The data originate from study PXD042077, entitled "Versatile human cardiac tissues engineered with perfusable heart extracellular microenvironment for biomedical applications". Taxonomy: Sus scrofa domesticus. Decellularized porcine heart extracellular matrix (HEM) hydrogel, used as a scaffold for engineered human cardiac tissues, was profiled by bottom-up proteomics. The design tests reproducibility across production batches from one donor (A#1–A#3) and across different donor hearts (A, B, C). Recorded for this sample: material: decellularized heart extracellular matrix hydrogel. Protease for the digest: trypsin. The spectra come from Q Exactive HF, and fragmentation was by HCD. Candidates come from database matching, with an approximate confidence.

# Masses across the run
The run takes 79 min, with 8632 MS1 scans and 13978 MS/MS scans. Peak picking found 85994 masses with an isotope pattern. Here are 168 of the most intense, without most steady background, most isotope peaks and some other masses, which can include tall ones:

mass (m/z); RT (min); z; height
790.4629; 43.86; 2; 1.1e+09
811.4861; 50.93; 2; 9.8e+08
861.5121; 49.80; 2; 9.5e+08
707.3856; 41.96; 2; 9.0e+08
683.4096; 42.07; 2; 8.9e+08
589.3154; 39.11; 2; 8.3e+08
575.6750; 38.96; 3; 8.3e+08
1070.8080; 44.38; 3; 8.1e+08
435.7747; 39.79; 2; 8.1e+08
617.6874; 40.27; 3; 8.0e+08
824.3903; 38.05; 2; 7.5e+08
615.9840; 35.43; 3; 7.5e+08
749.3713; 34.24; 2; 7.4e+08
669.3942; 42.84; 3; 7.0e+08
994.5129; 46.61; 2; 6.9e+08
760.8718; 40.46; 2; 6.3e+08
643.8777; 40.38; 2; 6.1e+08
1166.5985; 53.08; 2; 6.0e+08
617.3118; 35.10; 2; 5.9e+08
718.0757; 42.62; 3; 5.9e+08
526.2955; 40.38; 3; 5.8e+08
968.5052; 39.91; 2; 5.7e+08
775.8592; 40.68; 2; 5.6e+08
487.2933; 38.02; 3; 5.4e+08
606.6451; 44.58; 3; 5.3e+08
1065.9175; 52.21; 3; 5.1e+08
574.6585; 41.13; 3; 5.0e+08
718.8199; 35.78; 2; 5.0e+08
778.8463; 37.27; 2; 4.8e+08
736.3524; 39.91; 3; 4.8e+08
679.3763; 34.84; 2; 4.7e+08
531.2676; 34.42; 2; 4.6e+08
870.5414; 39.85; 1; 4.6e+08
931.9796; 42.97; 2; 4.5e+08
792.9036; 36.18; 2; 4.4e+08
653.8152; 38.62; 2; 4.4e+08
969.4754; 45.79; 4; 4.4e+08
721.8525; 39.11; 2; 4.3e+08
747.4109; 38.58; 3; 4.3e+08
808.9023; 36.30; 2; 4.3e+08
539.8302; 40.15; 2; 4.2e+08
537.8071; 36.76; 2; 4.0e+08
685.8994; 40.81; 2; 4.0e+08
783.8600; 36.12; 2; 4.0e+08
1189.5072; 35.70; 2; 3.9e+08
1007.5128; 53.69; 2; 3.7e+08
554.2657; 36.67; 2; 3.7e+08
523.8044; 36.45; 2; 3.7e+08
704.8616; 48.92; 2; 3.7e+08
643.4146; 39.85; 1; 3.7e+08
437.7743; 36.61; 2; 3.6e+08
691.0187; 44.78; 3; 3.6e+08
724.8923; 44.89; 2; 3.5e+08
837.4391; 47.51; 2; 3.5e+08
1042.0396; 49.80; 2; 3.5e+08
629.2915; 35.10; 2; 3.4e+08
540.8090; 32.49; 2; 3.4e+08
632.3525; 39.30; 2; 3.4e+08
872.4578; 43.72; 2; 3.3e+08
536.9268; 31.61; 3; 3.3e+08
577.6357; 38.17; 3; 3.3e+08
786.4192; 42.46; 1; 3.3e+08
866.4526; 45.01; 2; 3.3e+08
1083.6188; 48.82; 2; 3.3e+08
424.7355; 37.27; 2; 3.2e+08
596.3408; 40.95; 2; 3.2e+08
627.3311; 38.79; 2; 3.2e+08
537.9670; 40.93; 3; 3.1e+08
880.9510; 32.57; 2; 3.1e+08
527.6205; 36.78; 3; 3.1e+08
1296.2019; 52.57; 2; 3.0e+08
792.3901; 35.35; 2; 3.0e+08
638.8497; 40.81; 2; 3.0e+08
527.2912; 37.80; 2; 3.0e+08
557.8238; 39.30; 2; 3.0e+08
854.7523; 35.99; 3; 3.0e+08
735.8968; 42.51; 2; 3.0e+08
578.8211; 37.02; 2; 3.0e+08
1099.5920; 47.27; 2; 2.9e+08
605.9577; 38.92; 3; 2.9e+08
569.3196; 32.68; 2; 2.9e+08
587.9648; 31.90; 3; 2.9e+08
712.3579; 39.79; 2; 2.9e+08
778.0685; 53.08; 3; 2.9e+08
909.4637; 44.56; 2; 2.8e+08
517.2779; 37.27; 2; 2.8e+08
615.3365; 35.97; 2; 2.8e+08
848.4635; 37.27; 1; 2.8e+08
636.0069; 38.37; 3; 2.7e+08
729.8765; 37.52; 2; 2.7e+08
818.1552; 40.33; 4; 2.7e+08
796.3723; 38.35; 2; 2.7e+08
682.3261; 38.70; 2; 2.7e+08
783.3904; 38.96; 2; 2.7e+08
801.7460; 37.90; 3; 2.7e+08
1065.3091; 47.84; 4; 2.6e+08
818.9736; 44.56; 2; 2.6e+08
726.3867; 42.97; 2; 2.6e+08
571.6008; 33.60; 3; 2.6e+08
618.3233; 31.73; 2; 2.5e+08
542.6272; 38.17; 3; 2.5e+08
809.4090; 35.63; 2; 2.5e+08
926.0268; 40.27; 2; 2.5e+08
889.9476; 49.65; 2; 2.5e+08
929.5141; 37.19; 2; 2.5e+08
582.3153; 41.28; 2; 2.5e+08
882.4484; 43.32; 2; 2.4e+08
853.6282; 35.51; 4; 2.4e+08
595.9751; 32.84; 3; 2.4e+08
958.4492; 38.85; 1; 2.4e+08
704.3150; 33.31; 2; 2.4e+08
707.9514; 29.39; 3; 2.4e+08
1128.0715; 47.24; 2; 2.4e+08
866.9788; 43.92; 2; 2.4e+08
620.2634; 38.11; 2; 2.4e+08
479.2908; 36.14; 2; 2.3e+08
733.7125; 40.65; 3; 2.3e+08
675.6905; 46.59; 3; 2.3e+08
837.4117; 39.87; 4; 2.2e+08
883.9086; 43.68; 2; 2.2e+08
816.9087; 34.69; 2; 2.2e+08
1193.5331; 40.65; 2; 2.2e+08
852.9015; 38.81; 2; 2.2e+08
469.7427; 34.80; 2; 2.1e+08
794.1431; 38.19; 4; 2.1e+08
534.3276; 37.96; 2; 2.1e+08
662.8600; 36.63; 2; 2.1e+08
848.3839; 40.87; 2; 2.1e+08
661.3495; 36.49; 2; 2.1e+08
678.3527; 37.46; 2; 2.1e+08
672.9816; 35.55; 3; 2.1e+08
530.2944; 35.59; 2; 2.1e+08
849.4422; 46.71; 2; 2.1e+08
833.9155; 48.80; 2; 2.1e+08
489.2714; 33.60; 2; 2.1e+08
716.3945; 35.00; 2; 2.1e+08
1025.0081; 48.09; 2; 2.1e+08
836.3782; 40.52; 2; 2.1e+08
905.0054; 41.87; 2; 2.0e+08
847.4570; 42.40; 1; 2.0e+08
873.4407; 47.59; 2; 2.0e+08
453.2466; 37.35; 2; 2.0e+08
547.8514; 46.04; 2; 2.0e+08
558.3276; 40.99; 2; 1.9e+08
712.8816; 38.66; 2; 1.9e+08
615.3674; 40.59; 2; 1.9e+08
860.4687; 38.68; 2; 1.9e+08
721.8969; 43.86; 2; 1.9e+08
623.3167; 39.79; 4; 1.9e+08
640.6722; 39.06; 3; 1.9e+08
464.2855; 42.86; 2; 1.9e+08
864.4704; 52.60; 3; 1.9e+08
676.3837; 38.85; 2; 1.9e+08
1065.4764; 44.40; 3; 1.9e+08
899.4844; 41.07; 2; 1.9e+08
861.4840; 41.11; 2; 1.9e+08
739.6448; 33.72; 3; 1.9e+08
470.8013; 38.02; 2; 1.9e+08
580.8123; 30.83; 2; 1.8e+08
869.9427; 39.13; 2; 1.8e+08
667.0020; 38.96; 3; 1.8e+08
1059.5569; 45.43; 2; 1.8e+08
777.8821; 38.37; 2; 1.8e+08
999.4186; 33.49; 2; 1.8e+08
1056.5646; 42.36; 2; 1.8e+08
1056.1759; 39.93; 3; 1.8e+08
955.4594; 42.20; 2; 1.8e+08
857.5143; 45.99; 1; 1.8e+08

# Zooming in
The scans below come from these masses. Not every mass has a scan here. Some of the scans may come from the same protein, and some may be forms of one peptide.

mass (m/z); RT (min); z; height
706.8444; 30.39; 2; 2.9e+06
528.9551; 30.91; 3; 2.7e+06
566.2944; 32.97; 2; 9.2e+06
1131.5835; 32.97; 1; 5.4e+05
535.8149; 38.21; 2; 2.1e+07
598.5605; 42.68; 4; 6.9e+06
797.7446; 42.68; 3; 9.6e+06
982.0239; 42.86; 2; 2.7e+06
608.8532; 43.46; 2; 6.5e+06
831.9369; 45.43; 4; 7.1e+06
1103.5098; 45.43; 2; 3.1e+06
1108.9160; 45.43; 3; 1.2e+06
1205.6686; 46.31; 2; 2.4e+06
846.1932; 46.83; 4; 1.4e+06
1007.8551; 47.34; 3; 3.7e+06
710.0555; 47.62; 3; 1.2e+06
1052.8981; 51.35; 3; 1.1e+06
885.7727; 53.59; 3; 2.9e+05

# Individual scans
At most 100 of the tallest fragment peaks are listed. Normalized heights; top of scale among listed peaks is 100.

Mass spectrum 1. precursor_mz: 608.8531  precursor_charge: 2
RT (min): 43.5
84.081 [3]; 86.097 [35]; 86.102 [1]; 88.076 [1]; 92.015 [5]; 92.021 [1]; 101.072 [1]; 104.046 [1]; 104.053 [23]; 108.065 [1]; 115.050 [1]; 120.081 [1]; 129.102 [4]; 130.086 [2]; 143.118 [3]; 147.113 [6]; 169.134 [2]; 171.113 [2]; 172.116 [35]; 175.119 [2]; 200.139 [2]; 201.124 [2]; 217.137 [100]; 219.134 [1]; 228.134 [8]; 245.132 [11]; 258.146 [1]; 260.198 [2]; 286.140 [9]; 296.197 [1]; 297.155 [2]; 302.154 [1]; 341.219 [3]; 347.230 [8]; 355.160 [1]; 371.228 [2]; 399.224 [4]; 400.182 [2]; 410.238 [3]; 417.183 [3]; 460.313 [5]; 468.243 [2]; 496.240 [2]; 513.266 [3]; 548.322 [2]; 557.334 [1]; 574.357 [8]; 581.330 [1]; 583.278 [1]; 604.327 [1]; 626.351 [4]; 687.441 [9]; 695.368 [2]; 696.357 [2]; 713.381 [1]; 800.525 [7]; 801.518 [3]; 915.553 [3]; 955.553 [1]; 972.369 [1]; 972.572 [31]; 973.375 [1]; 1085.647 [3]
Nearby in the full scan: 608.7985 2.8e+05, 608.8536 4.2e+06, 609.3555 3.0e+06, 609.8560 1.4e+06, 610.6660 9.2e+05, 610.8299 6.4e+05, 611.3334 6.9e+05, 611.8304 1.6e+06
Rank 1: MIGDIINLSLK - 0.99
Peak labels:
- 84.081: imm. K-NH3
- 86.097: imm. L/I
- 104.053: imm. M
- 129.102: y1-H2O
- 130.086: y1-NH3
- 143.118: int(IG-CO)
- 147.113: y1
- 171.113: int(IG)
- 200.139: int(IN-CO)
- 201.124: int(LS)
- 217.137: a2
- 228.134: int(IN)
- 245.132: b2
- 260.198: y2
- 286.140: int(IGD)
- 302.154: b3
- 341.219: int(IIN)
- 347.230: y3
- 399.224: int(IGDI)
- 417.183: b4
- 460.313: y4
- 557.334: y5-NH3
- 574.357: y5
- 687.441: y6
- 800.525: y7
- 915.553: y8
- 955.553: y9-NH3
- 972.572: y9

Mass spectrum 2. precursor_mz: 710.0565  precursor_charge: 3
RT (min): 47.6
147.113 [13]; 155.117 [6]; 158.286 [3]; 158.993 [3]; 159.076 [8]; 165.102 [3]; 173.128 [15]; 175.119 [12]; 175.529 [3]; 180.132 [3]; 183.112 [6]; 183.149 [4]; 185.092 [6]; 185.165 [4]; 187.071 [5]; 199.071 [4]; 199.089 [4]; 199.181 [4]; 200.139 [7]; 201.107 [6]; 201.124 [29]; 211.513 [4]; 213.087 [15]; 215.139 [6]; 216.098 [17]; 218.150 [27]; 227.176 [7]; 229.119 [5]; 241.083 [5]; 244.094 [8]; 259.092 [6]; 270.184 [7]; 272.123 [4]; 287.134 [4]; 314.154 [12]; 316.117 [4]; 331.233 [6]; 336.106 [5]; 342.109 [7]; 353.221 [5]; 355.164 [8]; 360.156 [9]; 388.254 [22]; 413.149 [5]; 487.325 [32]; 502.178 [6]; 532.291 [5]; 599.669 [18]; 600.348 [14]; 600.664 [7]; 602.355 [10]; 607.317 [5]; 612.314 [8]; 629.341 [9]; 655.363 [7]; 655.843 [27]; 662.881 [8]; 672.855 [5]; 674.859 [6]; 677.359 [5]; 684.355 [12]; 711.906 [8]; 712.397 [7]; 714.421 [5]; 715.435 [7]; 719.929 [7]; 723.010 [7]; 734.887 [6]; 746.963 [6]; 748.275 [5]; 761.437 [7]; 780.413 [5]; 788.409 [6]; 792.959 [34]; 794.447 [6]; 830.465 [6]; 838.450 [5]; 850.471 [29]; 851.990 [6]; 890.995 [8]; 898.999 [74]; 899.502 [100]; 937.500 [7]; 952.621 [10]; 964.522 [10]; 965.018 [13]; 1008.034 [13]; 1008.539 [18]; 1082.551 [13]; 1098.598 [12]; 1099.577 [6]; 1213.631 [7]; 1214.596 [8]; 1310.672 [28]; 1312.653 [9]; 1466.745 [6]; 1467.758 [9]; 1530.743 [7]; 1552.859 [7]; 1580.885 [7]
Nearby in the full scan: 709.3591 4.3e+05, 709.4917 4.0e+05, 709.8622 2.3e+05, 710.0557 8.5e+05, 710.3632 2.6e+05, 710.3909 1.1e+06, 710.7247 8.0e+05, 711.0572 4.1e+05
Rank 1: LSMPDFLRPLQDLDVGLAK - 0.99
Peak labels:
- 147.113: y1
- 173.128: a2
- 183.112: b2-H2O
- 200.139: y2-H2O
- 201.124: b2
- 218.150: y2
- 272.123: int(DVG)
- 314.154: b3-H2O
- 331.233: y3
- 360.156: int(PDF)
- 388.254: y4
- 487.325: y5
- 532.291: int(DFLR)
- 599.669: y16^3
- 602.355: y6
- 629.341: int(PDFLR)
- 662.881: y12^2
- 715.435: y7
- 792.959: y14^2
- 830.465: y8
- 850.471: y15^2
- 898.999: y16^2
- 899.502: y16^2 iso1
- 964.522: y17^2
- 965.018: y17^2 iso1
- 1008.034: y18^2
- 1008.539: y18^2 iso1

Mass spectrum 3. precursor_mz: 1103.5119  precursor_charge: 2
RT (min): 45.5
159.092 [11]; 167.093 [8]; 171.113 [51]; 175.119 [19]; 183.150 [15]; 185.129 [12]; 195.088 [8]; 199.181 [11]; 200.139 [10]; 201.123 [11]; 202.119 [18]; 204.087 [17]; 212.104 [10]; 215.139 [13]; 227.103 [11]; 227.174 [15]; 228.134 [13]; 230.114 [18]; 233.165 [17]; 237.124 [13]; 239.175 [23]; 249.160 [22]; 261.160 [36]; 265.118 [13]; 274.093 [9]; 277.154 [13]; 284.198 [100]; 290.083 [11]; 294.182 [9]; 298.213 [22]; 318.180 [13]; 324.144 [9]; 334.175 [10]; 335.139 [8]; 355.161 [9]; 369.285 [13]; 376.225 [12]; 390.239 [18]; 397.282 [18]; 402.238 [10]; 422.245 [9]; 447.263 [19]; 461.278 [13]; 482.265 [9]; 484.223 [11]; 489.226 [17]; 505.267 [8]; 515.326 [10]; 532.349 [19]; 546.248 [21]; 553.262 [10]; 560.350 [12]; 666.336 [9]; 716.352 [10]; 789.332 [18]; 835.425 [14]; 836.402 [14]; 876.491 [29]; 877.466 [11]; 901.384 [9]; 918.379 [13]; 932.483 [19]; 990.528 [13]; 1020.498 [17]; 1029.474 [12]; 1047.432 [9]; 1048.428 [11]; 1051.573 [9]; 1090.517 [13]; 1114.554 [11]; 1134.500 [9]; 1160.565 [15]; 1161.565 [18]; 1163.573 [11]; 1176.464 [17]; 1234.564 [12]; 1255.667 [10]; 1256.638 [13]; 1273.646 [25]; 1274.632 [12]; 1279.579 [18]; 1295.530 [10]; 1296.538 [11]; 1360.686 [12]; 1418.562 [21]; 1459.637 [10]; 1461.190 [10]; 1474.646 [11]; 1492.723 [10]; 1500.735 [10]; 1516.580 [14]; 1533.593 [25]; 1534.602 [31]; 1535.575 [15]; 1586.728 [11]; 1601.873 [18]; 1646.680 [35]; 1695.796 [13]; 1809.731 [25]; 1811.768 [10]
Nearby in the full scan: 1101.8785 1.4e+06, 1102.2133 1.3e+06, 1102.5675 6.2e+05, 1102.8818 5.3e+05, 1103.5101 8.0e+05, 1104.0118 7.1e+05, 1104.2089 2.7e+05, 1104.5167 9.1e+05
Rank 1: VALLYLDNQEEENEGHWF - 0.99
Peak labels:
- 159.092: imm. W
- 171.113: b2
- 284.198: b3
- 298.213: int(ALL)
- 369.285: a4
- 390.239: int(LLY)
- 397.282: b4
- 461.278: int(ALLY)
- 489.226: y3
- 505.267: int(LYLD)
- 532.349: a5
- 546.248: y4
- 560.350: b5
- 789.332: y6
- 918.379: y7
- 1047.432: y8
- 1048.428: y8 iso1
- 1176.464: y9
- 1418.562: y11
- 1516.580: y12-NH3
- 1533.593: y12
- 1534.602: y12 iso1
- 1646.680: y13
- 1809.731: y14

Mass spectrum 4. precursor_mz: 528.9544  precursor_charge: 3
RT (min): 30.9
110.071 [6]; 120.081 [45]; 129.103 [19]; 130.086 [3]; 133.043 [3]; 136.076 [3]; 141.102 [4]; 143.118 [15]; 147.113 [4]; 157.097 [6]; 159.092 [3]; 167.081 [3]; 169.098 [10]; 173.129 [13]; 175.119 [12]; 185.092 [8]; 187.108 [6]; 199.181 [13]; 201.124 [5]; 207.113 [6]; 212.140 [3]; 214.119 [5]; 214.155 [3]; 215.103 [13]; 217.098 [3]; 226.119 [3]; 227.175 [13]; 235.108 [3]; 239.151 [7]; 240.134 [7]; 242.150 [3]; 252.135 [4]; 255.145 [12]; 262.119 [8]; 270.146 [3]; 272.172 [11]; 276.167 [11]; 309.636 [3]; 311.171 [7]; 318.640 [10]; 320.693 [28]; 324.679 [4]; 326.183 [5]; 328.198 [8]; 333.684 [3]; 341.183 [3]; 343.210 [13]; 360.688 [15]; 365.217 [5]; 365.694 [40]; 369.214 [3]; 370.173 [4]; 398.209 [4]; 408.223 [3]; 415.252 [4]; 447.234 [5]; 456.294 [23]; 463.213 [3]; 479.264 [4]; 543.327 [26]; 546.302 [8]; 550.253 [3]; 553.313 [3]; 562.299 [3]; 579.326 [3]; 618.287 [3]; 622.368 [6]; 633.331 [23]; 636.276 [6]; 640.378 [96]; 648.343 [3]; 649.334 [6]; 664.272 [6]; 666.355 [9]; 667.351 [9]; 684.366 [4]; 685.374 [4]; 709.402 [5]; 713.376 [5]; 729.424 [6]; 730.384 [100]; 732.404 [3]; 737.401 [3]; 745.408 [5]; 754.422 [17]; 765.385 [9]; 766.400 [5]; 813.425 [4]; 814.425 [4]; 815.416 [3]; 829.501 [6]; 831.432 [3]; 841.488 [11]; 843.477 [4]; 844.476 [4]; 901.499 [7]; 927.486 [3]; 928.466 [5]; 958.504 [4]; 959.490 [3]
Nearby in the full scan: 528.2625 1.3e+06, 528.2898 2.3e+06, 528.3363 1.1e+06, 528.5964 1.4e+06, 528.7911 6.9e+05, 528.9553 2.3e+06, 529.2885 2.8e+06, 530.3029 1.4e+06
Rank 1: QKAPATSFNPSLAPR - 0.99
Peak labels:
- 120.081: b2-H2O^2
- 141.102: int(AP-CO)
- 157.097: int(PS-CO)
- 167.081: int(PS-H2O)
- 169.098: int(AP)
- 173.129: int(SL-CO)
- 175.119: y1
- 185.092: int(PS)
- 201.124: int(SL)
- 207.113: int(SF-CO)
- 217.098: int(SF-H2O)
- 235.108: int(SF)
- 239.151: b2-H2O
- 240.134: b2-NH3
- 252.135: int(PAT-H2O)
- 255.145: y2-NH3
- 262.119: int(FN)
- 270.146: int(PAT)
- 272.172: y2
- 311.171: b3-NH3
- 320.693: y6^2
- 326.183: y3-NH3
- 328.198: b3
- 333.684: b7-H2O^2
- 341.183: int(APAT)
- 343.210: y3
- 369.214: int(PSLA)
- 408.223: b4-NH3
- 456.294: y4
- 479.264: b5-NH3
- 543.327: y5
- 579.326: b6-H2O
- 618.287: int(PATSFN)
- 622.368: y6-H2O
- 640.378: y6
- 648.343: b13-H2O^2
- 666.355: b7-H2O
- 684.366: b7
- 737.401: y7-NH3
- 754.422: y7
- 813.425: b8-H2O
- 814.425: b8-H2O iso1
- 831.432: b8

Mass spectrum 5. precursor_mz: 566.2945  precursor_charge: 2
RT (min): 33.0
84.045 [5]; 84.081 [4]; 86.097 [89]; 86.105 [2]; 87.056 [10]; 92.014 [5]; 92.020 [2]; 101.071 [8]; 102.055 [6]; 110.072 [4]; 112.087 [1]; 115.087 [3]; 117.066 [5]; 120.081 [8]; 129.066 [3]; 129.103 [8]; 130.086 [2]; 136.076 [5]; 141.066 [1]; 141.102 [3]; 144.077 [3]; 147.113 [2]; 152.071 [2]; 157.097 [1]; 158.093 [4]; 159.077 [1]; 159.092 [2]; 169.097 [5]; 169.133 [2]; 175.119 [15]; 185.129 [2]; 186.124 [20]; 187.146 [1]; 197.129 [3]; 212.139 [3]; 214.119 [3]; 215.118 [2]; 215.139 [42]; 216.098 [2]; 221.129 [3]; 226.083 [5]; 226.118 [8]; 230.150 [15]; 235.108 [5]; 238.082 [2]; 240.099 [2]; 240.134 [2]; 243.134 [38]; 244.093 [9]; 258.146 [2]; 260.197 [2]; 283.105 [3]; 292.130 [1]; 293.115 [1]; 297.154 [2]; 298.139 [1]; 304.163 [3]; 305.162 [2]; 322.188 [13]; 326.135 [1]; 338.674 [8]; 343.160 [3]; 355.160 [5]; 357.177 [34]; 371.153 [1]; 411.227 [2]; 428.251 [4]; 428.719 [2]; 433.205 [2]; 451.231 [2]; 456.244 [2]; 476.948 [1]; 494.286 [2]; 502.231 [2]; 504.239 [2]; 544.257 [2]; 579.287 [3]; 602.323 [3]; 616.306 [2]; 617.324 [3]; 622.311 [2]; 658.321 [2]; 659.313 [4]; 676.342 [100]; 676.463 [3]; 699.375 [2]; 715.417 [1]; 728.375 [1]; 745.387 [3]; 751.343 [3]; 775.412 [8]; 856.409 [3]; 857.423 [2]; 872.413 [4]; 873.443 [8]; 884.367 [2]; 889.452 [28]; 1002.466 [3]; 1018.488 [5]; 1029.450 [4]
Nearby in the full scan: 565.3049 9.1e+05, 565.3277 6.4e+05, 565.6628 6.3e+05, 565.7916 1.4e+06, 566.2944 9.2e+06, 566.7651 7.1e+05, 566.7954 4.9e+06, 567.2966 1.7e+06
Rank 1: IENVPQEFR - 0.99
Peak labels:
- 84.045: imm. E-H2O
- 86.097: imm. L/I
- 87.056: imm. N
- 101.071: imm. Q
- 102.055: imm. E
- 112.087: imm. R-NH3
- 120.081: imm. F
- 158.093: y1-NH3
- 169.133: int(VP-CO)
- 175.119: y1
- 186.124: int(NV-CO)
- 197.129: int(VP)
- 214.119: int(NV)
- 215.139: a2
- 216.098: int(EN-CO)
- 226.083: int(EN-H2O)
- 226.118: int(PQ)
- 243.134: b2
- 244.093: int(EN)
- 305.162: y2-NH3
- 322.188: y2
- 338.674: y5^2
- 343.160: int(ENV)
- 355.160: int(PQE)
- 357.177: b3
- 428.251: a4
- 451.231: y3
- 456.244: b4
- 502.231: int(PQEF)
- 579.287: y4
- 659.313: y5-NH3
- 676.342: y5
- 775.412: y6
- 889.452: y7
- 1018.488: y8

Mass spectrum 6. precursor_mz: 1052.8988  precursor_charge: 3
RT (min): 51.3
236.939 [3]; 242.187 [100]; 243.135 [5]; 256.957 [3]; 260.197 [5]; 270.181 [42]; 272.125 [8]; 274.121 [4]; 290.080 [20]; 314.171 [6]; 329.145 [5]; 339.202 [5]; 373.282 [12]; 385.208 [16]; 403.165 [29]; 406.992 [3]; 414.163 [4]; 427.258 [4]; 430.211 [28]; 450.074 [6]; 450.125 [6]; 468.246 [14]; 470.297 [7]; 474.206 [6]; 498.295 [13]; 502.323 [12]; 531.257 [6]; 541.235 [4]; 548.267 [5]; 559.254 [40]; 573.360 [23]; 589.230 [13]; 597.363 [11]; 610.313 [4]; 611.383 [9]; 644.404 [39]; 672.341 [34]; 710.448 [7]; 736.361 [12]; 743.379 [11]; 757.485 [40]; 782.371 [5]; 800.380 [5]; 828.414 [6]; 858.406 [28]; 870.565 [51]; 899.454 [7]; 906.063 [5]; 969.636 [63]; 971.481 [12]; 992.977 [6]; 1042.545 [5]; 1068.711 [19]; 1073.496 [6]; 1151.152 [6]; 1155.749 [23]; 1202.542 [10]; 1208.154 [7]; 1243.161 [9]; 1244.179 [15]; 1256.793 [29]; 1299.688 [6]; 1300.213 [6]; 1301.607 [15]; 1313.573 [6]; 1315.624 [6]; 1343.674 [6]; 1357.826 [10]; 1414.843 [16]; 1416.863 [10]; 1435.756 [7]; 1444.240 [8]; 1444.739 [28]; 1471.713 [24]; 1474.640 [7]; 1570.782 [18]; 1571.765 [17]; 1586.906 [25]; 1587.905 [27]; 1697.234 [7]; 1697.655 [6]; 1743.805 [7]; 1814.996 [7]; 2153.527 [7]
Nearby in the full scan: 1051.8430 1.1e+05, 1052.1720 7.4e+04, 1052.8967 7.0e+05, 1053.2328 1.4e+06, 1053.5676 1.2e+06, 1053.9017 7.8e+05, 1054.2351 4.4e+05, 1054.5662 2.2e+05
Rank 1: (cam)-VLC(cam)ELADLQDKEVGDGTTSVVIIAAELLK - 0.70; alternatively none of these - 0.30
Peak labels:
- 242.187: a2
- 243.135: int(EL)
- 260.197: y2
- 270.181: b2
- 272.125: int(VGD)
- 274.121: int(LC(cam))
- 290.080: int(C(cam)E)
- 314.171: int(ELA)
- 329.145: int(VGDG)
- 373.282: y3
- 385.208: int(IAAE)
- 403.165: int(LC(cam)E)
- 427.258: int(AELL)
- 430.211: b3
- 502.323: y4
- 531.257: a4
- 541.235: b4-H2O
- 559.254: b4
- 573.360: y5
- 644.404: y6
- 672.341: b5
- 736.361: b12^2
- 743.379: b6
- 757.485: y7
- 858.406: b7
- 870.565: y8
- 969.636: y9
- 971.481: b8
- 992.977: b18-NH3^2
- 1068.711: y10
- 1155.749: y11
- 1243.161: y24^2
- 1256.793: y12
- 1357.826: y13
- 1414.843: y14
- 1435.756: y27-NH3^2
- 1444.240: y27^2
- 1471.713: b12
- 1570.782: b13
- 1586.906: y16
- 1587.905: y16 iso1
- 1814.996: y18

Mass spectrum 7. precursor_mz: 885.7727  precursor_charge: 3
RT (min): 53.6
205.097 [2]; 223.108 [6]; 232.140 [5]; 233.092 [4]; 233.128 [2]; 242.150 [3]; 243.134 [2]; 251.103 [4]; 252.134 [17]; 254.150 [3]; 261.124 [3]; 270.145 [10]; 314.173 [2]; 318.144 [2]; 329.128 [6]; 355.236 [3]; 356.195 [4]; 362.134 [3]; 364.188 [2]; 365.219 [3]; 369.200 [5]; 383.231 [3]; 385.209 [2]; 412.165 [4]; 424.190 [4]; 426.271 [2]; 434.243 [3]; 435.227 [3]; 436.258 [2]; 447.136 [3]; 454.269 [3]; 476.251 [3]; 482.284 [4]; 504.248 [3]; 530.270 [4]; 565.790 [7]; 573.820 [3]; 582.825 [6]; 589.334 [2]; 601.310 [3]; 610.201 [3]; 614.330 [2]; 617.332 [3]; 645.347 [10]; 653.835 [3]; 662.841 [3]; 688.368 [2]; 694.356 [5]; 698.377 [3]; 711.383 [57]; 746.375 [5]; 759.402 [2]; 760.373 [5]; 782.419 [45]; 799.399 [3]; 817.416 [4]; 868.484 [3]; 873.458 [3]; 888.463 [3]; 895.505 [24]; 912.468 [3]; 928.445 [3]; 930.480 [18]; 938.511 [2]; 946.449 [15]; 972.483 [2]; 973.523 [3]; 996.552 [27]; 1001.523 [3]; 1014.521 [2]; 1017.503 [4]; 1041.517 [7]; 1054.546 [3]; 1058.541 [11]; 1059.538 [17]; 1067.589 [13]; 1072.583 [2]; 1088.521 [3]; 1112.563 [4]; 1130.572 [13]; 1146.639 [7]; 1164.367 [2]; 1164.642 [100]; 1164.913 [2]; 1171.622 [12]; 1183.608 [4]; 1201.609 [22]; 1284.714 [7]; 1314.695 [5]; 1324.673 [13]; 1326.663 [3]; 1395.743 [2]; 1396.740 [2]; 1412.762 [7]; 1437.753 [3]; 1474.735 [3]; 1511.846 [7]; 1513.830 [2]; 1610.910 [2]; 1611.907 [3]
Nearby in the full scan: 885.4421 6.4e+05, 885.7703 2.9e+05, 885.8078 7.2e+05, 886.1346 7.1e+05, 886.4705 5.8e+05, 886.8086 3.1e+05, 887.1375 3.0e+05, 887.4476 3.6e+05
Rank 1: YSEDDVATYVVQLLQGLDYLHGR via the M+1 peak - 0.75; alternatively none of these - 0.25
Peak labels:
- 223.108: a2
- 232.140: y2
- 233.092: b2-H2O
- 251.103: b2
- 362.134: b3-H2O
- 369.200: y3
- 482.284: y4
- 610.201: b5
- 645.347: y5
- 698.377: y12-NH3^2
- 760.373: y6
- 873.458: y7
- 912.468: y8-H2O
- 930.480: y8
- 973.523: y17^2
- 1041.517: y9-NH3
- 1058.541: y9
- 1059.538: y9 iso1
- 1171.622: y10
- 1284.714: y11
- 1395.743: y12-NH3
- 1396.740: y12-NH3 iso1
- 1412.762: y12
- 1511.846: y13
- 1610.910: y14
- 1611.907: y14 iso1

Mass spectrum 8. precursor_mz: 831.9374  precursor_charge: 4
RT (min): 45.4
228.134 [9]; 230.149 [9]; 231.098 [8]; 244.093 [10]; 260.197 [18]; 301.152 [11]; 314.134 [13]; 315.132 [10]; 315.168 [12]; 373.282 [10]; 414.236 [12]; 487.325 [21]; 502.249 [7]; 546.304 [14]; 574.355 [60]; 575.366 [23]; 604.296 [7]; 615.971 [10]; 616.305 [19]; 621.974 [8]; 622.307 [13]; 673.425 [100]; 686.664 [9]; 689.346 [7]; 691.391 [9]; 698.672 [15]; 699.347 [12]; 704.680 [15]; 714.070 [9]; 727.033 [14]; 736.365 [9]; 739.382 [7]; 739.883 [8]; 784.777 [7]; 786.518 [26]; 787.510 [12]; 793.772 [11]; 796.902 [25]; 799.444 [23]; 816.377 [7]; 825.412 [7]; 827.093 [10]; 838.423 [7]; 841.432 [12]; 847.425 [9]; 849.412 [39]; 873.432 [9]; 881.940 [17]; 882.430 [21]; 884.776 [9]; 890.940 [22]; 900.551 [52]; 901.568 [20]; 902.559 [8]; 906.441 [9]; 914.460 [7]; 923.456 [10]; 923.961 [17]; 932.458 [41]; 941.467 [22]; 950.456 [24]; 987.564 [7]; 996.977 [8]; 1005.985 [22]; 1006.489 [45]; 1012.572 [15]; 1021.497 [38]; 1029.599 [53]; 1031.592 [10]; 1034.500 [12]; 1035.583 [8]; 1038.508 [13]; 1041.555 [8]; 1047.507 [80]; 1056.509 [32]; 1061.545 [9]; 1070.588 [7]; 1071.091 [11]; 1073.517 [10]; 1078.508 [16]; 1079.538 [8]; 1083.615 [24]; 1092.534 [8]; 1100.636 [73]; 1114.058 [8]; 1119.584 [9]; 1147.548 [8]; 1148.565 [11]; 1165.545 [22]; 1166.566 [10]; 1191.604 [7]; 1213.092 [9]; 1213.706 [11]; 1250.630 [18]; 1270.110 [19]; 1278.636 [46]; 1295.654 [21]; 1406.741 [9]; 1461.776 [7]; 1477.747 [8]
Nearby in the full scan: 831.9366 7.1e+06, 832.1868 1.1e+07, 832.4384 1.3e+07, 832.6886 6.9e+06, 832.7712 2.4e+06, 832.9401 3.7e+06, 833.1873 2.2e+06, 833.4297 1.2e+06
Rank 1: FRLETSDTAGSLKADSTTETIAENIVSNILK - 0.99
Peak labels:
- 228.134: int(NI)
- 231.098: int(ET)
- 244.093: int(EN)
- 260.197: y2
- 301.152: int(VSN)
- 315.132: int(AEN)
- 315.168: int(KAD)
- 373.282: y3
- 414.236: int(NIVS)
- 487.325: y4
- 502.249: b9-H2O^2
- 546.304: b4
- 574.355: y5
- 673.425: y6
- 704.680: b20^3
- 739.382: b14^2
- 739.883: b14^2 iso1
- 786.518: y7
- 796.902: b15^2
- 849.412: b7
- 881.940: b17-H2O^2
- 882.430: b17-NH3^2
- 884.776: b25^3
- 890.940: b17^2
- 900.551: y8
- 932.458: b8-H2O
- 941.467: b18^2
- 950.456: b8
- 996.977: b19-H2O^2
- 1005.985: b19^2
- 1006.489: b19^2 iso1
- 1012.572: y9-NH3
- 1021.497: b9
- 1029.599: y9
- 1047.507: b20-H2O^2
- 1056.509: b20^2
- 1078.508: b10
- 1083.615: y10-NH3
- 1100.636: y10
- 1147.548: b11-H2O
- 1148.565: b22^2
- 1165.545: b11
- 1213.092: b23^2
- 1213.706: y11
- 1270.110: b24^2
- 1278.636: b12
- 1406.741: b13
- 1477.747: b14

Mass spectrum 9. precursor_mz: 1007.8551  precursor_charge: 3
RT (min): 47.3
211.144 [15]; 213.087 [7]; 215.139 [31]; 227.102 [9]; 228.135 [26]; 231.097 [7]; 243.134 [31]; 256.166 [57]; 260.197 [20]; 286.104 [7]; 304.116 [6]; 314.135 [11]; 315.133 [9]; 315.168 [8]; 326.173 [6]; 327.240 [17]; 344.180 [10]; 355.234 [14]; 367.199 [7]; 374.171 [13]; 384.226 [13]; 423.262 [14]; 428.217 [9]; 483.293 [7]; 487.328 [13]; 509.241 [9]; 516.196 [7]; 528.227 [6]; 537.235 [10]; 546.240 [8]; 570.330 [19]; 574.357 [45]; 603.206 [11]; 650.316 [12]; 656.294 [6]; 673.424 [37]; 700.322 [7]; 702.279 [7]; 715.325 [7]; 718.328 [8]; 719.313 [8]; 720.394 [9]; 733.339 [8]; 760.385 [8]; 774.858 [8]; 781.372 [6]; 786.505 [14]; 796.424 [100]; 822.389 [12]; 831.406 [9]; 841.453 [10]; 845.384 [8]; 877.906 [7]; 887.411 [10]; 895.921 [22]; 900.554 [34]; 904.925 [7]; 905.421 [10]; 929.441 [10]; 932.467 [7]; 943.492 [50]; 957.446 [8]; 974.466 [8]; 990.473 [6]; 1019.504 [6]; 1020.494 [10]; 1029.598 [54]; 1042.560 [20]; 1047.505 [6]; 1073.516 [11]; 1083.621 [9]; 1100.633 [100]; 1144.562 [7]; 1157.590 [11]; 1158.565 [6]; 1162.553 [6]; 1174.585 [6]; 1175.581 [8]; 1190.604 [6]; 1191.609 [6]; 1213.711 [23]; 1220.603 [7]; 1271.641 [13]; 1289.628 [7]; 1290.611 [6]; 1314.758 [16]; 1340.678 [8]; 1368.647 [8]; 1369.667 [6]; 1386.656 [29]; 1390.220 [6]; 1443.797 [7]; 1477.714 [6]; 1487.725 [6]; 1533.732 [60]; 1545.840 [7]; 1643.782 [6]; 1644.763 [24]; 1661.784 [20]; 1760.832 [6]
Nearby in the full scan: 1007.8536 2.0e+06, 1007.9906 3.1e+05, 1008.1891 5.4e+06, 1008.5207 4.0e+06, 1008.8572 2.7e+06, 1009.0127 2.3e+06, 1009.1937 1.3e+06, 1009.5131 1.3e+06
Against scan 8, this peptide measures about 303.18 Da lighter. Recurring here: scan 8's y4, y5, y6, y7, y8, y9, y10 and y11. Shifted by that mass, divided by the ion's charge: that scan's b4 to 243.134 (b2 here), b7 to 546.240 (b5 here), b9 to 718.328 (b7 here), b14 to 1174.585 (b12 here), b20^2 to 904.925 (b18^2 here).
Rank 1: LETSDTAGSLKADSTTETIAENIVSNILK - 0.99
Peak labels:
- 215.139: a2
- 243.134: b2
- 260.197: y2
- 286.104: int(TSD-H2O)
- 304.116: int(TSD)
- 315.133: int(AEN)
- 315.168: int(KAD)
- 326.173: b3-H2O
- 344.180: b3
- 428.217: int(IAEN)
- 487.328: y4
- 528.227: b5-H2O
- 546.240: b5
- 574.357: y5
- 673.424: y6
- 700.322: b7-H2O
- 718.328: b7
- 781.372: b16-NH3^2
- 786.505: y7
- 845.384: b17-H2O^2
- 895.921: b18-H2O^2
- 900.554: y8
- 904.925: b18^2
- 905.421: b18^2 iso1
- 957.446: b10-H2O
- 1029.598: y9
- 1083.621: y10-NH3
- 1100.633: y10
- 1157.590: b12-NH3
- 1174.585: b12
- 1175.581: b12 iso1
- 1213.711: y11
- 1289.628: b13
- 1314.758: y12
- 1390.220: y27^2
- 1443.797: y13
- 1477.714: b15

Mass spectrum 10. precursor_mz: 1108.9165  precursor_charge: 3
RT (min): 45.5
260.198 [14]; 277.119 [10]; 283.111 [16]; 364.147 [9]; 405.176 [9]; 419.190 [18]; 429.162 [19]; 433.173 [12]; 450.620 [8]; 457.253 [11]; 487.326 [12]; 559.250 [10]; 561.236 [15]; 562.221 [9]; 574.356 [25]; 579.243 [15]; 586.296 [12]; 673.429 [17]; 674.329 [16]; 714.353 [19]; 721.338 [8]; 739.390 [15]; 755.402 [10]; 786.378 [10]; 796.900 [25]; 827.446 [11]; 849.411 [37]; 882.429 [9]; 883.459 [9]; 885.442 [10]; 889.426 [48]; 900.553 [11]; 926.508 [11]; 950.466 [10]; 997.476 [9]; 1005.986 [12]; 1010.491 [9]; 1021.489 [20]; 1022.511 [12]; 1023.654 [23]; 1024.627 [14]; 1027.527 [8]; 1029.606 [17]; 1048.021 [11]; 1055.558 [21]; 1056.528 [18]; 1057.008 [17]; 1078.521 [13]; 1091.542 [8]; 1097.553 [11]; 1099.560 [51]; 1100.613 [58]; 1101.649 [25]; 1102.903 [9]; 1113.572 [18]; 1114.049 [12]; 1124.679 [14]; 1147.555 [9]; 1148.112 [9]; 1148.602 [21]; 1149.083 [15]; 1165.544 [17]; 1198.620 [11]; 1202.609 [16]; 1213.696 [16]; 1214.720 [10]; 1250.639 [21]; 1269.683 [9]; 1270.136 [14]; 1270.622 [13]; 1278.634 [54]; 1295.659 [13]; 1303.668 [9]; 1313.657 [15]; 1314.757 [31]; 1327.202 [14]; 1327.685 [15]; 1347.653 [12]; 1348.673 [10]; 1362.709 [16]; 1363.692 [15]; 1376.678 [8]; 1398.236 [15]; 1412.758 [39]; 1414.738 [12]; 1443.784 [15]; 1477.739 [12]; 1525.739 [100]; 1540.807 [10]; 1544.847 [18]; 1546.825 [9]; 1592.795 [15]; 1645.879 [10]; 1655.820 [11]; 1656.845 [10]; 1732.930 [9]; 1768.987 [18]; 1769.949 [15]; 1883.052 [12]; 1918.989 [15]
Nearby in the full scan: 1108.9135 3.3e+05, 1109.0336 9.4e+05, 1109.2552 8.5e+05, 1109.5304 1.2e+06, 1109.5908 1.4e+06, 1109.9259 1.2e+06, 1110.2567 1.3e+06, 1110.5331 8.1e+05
Same neutral mass as scan 8, at another charge and at about the same time. Shared peaks include scan 8's y2, y4, y5, y6, y8, y9, y10 and y11.
Rank 1: FRLETSDTAGSLKADSTTETIAENIVSNILK - 0.99
Peak labels:
- 260.198: y2
- 487.326: y4
- 574.356: y5
- 673.429: y6
- 739.390: b14^2
- 796.900: b15^2
- 849.411: b7
- 882.429: b17-NH3^2
- 900.553: y8
- 950.466: b8
- 997.476: b19-NH3^2
- 1005.986: b19^2
- 1021.489: b9
- 1029.606: y9
- 1056.528: b20^2
- 1078.521: b10
- 1100.613: y10
- 1102.903: precursor-H2O^3
- 1147.555: b11-H2O
- 1165.544: b11
- 1213.696: y11
- 1250.639: a12
- 1270.136: b24^2
- 1278.634: b12
- 1314.757: y12
- 1443.784: y13
- 1477.739: b14
- 1544.847: y14
- 1592.795: b15
- 1645.879: y15
- 1732.930: y16
- 1918.989: y18

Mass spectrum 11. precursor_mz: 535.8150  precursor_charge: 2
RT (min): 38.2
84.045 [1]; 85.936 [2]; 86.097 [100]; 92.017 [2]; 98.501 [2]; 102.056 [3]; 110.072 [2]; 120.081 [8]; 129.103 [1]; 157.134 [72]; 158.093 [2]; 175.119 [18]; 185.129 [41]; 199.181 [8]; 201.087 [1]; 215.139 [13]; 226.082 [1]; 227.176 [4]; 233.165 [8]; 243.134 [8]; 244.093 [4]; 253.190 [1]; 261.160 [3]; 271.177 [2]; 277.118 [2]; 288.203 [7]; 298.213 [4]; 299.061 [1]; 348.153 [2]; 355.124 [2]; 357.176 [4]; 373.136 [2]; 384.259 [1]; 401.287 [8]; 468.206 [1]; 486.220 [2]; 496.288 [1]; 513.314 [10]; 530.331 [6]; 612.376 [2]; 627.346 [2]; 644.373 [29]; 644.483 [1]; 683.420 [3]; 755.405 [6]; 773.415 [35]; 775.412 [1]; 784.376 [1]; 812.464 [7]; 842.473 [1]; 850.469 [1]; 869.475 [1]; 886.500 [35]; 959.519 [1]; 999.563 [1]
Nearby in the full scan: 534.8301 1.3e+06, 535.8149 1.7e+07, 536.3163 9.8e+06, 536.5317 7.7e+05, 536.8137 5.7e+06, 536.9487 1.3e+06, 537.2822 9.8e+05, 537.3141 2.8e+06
Rank 1: ALLENELLR - 0.99
Peak labels:
- 84.045: imm. E-H2O
- 86.097: imm. L/I
- 102.056: imm. E
- 157.134: a2
- 158.093: y1-NH3
- 175.119: y1
- 185.129: b2
- 199.181: int(LL-CO)
- 215.139: int(LE-CO)
- 226.082: int(EN-H2O)
- 227.176: int(LL)
- 243.134: int(LE)
- 244.093: int(EN)
- 271.177: y2-NH3
- 288.203: y2
- 298.213: b3
- 355.124: int(ENE-H2O)
- 357.176: int(LEN)
- 373.136: int(ENE)
- 384.259: y3-NH3
- 401.287: y3
- 486.220: int(LENE)
- 530.331: y4
- 627.346: y5-NH3
- 644.373: y5
- 755.405: y6-H2O
- 773.415: y6
- 869.475: y7-NH3
- 886.500: y7

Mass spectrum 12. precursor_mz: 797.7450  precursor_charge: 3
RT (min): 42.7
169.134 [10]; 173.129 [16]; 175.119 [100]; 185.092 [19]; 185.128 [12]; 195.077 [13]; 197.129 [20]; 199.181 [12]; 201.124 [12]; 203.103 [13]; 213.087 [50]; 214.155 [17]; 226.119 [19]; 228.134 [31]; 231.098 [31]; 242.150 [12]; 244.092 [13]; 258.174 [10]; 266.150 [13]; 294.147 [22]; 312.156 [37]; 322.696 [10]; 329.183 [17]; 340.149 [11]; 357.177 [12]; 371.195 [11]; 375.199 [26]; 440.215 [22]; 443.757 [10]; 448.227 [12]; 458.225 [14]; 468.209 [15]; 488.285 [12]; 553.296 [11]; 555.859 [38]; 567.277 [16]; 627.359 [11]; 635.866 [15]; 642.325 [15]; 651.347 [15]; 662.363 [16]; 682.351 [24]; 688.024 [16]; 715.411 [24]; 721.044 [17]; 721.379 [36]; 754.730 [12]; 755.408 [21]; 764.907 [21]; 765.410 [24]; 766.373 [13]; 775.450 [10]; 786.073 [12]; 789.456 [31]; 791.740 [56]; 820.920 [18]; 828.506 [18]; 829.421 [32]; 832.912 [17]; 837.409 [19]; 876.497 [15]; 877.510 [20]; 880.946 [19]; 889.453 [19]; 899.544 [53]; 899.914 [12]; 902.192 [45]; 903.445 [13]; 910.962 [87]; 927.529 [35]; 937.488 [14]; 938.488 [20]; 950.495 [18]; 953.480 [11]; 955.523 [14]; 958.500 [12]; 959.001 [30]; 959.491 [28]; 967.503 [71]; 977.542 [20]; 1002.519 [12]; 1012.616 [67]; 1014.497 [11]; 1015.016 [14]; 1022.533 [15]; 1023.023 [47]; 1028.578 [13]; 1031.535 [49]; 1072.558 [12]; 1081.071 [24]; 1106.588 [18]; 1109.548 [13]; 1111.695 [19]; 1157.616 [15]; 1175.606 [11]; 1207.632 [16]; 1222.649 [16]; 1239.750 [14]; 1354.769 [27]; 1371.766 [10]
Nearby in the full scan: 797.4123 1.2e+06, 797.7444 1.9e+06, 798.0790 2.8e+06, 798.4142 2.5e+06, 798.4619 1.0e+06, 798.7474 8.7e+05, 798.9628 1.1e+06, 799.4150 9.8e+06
Rank 1: ETVQLYEEEVRELEEALRR - 0.99
Peak labels:
- 175.119: y1
- 203.103: a2
- 213.087: b2-H2O
- 231.098: b2
- 258.174: y4^2
- 312.156: b3-H2O
- 322.696: y5^2
- 329.183: int(TVQ)
- 440.215: b4-H2O
- 443.757: y7^2
- 458.225: b4
- 553.296: b5-H2O
- 627.359: y5-NH3
- 635.866: y10^2
- 688.024: y16^3
- 721.044: y17^3
- 721.379: y17^3 iso1
- 754.730: y18^3
- 764.907: y12^2
- 765.410: y12^2 iso1
- 791.740: precursor-H2O^3
- 820.920: y13-NH3^2
- 910.962: y14^2
- 958.500: y15-H2O^2
- 967.503: y15^2
- 1022.533: y16-H2O^2
- 1023.023: y16-NH3^2
- 1031.535: y16^2
- 1072.558: y17-NH3^2
- 1081.071: y17^2

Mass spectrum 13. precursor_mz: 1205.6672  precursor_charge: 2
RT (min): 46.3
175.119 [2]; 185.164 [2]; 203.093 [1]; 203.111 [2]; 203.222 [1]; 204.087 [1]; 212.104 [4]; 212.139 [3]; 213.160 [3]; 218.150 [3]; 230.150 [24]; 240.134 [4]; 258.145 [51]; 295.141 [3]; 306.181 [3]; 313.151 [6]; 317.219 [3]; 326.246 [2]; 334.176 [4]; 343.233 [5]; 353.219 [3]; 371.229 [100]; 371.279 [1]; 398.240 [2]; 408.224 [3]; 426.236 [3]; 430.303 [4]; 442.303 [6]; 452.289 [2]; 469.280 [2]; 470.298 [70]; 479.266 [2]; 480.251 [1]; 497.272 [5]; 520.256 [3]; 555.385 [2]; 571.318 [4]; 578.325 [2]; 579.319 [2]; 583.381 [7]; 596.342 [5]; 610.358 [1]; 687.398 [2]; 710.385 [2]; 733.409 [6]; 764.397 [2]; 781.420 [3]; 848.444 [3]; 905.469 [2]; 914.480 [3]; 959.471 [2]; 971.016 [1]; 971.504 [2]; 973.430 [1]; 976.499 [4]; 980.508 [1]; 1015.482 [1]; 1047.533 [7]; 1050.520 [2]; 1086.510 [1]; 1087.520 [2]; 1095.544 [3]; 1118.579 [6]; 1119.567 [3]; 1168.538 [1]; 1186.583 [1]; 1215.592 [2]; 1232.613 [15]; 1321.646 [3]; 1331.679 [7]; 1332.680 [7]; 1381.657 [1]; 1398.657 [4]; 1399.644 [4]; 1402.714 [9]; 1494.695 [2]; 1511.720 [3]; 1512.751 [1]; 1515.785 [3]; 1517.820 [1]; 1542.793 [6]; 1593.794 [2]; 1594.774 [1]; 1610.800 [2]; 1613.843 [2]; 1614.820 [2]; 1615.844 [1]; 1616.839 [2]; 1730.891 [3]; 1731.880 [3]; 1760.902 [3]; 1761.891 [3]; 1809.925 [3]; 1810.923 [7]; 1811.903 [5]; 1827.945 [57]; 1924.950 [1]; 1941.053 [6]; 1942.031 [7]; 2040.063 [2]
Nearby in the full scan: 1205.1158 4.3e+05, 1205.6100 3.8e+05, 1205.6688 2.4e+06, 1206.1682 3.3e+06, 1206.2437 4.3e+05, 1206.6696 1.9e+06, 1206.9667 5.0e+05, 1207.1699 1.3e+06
Rank 1: (cam)-SLLVIPNTLAVNAAQDSTDLVAK - 0.75; alternatively none of these - 0.25
Peak labels:
- 185.164: int(LV-CO)
- 212.104: int(PN)
- 213.160: int(LV)
- 218.150: y2
- 230.150: a2
- 240.134: b2-H2O
- 258.145: b2
- 295.141: int(PNT-H2O)
- 313.151: int(PNT)
- 317.219: y3
- 326.246: int(LLV)
- 343.233: a3
- 353.219: b3-H2O
- 371.229: b3
- 398.240: int(LAVN)
- 426.236: int(IPNT)
- 430.303: y4
- 442.303: a4
- 452.289: b4-H2O
- 470.298: b4
- 497.272: int(PNTLA)
- 555.385: a5
- 583.381: b5
- 596.342: int(PNTLAV)
- 733.409: y7
- 848.444: y8
- 905.469: y18-H2O^2
- 914.480: y18^2
- 959.471: y9-NH3
- 971.016: y19^2
- 976.499: y9
- 1047.533: y10
- 1118.579: y11
- 1215.592: y12-NH3
- 1232.613: y12
- 1331.679: y13
- 1332.680: y13 iso1
- 1402.714: y14
- 1616.839: y16
- 1730.891: y17
- 1731.880: y17 iso1
- 1809.925: y18-H2O
- 1810.923: y18-NH3
- 1827.945: y18

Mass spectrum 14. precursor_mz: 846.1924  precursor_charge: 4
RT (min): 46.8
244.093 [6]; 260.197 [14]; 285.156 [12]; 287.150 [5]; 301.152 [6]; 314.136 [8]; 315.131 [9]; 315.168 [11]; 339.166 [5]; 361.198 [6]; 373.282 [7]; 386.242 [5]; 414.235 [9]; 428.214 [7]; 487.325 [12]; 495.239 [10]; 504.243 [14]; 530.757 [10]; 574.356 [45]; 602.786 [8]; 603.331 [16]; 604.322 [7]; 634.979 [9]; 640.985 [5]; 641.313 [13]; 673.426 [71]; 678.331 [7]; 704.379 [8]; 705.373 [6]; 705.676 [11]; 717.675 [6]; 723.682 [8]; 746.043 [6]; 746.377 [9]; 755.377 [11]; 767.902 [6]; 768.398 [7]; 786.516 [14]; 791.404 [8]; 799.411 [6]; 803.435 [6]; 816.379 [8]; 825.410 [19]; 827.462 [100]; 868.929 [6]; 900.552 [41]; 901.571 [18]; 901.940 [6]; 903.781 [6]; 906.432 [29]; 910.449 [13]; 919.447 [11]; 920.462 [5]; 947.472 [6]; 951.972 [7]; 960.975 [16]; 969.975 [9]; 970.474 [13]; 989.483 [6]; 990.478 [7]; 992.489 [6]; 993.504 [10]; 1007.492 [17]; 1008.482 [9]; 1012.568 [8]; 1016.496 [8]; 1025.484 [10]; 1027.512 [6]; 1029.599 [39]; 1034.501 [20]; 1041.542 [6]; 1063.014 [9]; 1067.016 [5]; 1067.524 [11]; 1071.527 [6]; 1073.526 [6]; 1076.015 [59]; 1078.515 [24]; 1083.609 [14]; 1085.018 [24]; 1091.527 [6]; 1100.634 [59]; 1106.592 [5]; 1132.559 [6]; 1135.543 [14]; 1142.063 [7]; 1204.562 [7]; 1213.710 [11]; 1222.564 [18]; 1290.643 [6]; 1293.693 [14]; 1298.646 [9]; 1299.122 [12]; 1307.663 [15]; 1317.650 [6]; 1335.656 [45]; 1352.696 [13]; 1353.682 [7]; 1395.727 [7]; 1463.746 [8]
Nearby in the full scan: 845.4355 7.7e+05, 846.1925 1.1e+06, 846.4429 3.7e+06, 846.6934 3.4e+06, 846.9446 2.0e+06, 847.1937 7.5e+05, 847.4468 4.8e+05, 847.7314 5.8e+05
Rank 1: (cam)-FRLETSDTAGSLKADSTTETIAENIVSNILK - 0.50; alternatively FRLE(cam)TSDTAGSLKADSTTETIAENIVSNILK - 0.05; alternatively none of these - 0.45
These differ only in where the modification sits.
Peak labels (top candidate):
- 244.093: int(EN)
- 260.197: y2
- 301.152: int(VSN)
- 315.131: int(AEN)
- 315.168: int(KAD)
- 361.198: b2
- 373.282: y3
- 386.242: int(GSLK)
- 414.235: int(NIVS)
- 428.214: int(IAEN)
- 487.325: y4
- 495.239: b8-H2O^2
- 504.243: b8^2
- 530.757: b9-H2O^2
- 574.356: y5
- 602.786: b11-H2O^2
- 603.331: b4
- 673.426: y6
- 704.379: b5
- 723.682: b20^3
- 767.902: b14^2
- 768.398: b14^2 iso1
- 786.516: y7
- 791.404: b6
- 825.410: b15^2
- 868.929: b16^2
- 900.552: y8
- 903.781: b25^3
- 906.432: b7
- 910.449: b17-H2O^2
- 919.447: b17^2
- 960.975: b18-H2O^2
- 969.975: b18^2
- 970.474: b18^2 iso1
- 989.483: b8-H2O
- 990.478: b8-H2O iso1
- 1007.492: b8
- 1012.568: y9-NH3
- 1025.484: b19-H2O^2
- 1029.599: y9
- 1034.501: b19^2
- 1076.015: b20-H2O^2
- 1078.515: b9
- 1083.609: y10-NH3
- 1085.018: b20^2
- 1100.634: y10
- 1132.559: b21-H2O^2
- 1135.543: b10
- 1204.562: b11-H2O
- 1213.710: y11
- 1222.564: b11
- 1307.663: a12
- 1317.650: b12-H2O
- 1335.656: b12
- 1463.746: b13

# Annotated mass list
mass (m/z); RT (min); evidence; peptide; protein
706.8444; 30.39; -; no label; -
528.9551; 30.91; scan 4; QKAPATSFNPSLAPR; IF rod domain-containing protein (A0A8D1IC22)
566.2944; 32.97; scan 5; IENVPQEFR; IF rod domain-containing protein (A0A8D1IC22)
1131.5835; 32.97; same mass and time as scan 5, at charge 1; IENVPQEFR; IF rod domain-containing protein (A0A8D1IC22)
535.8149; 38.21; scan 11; ALLENELLR; IF rod domain-containing protein (A0A8D1IC22)
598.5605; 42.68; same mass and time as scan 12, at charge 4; ETVQLYEEEVRELEEALRR; IF rod domain-containing protein (A0A8D1IC22)
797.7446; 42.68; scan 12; ETVQLYEEEVRELEEALRR; IF rod domain-containing protein (A0A8D1IC22)
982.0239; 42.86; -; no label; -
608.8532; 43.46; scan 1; MIGDIINLSLK; IF rod domain-containing protein (A0A8D1IC22)
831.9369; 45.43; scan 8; FRLETSDTAGSLKADSTTETIAENIVSNILK; IF rod domain-containing protein (A0A8D1IC22)
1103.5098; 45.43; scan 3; VALLYLDNQEEENEGHWF; IF rod domain-containing protein (A0A8D1IC22)
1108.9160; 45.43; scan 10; FRLETSDTAGSLKADSTTETIAENIVSNILK; IF rod domain-containing protein (A0A8D1IC22)
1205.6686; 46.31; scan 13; (cam)-SLLVIPNTLAVNAAQDSTDLVAK (uncertain); T-complex protein 1 subunit alpha (A0A8D1D132), if the peptide is right
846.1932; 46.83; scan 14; (cam)-FRLETSDTAGSLKADSTTETIAENIVSNILK (only a guess); IF rod domain-containing protein (A0A8D1IC22), if the peptide is right
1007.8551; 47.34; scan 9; LETSDTAGSLKADSTTETIAENIVSNILK; IF rod domain-containing protein (A0A8D1IC22)
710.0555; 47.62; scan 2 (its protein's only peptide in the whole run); LSMPDFLRPLQDLDVGLAK; SPEG (rests on one peptide)
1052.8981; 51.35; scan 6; (cam)-VLC(cam)ELADLQDKEVGDGTTSVVIIAAELLK (uncertain); T-complex protein 1 subunit alpha (A0A8D1D132), if the peptide is right
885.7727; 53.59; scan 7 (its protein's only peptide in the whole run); YSEDDVATYVVQLLQGLDYLHGR via the M+1 peak (uncertain); SPEG, if the peptide is right (rests on one peptide)

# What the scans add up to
- Scans 1, 3, 4, 5, 8, 9, 10, 11 and 12: 8 peptides of IF rod domain-containing protein (A0A8D1IC22). These scans cover residues 197-215, 249-257, 330-338, 361-375, 608-638, 715-725 and 1544-1561 of its 1561 residues. Scan 14 may belong here too.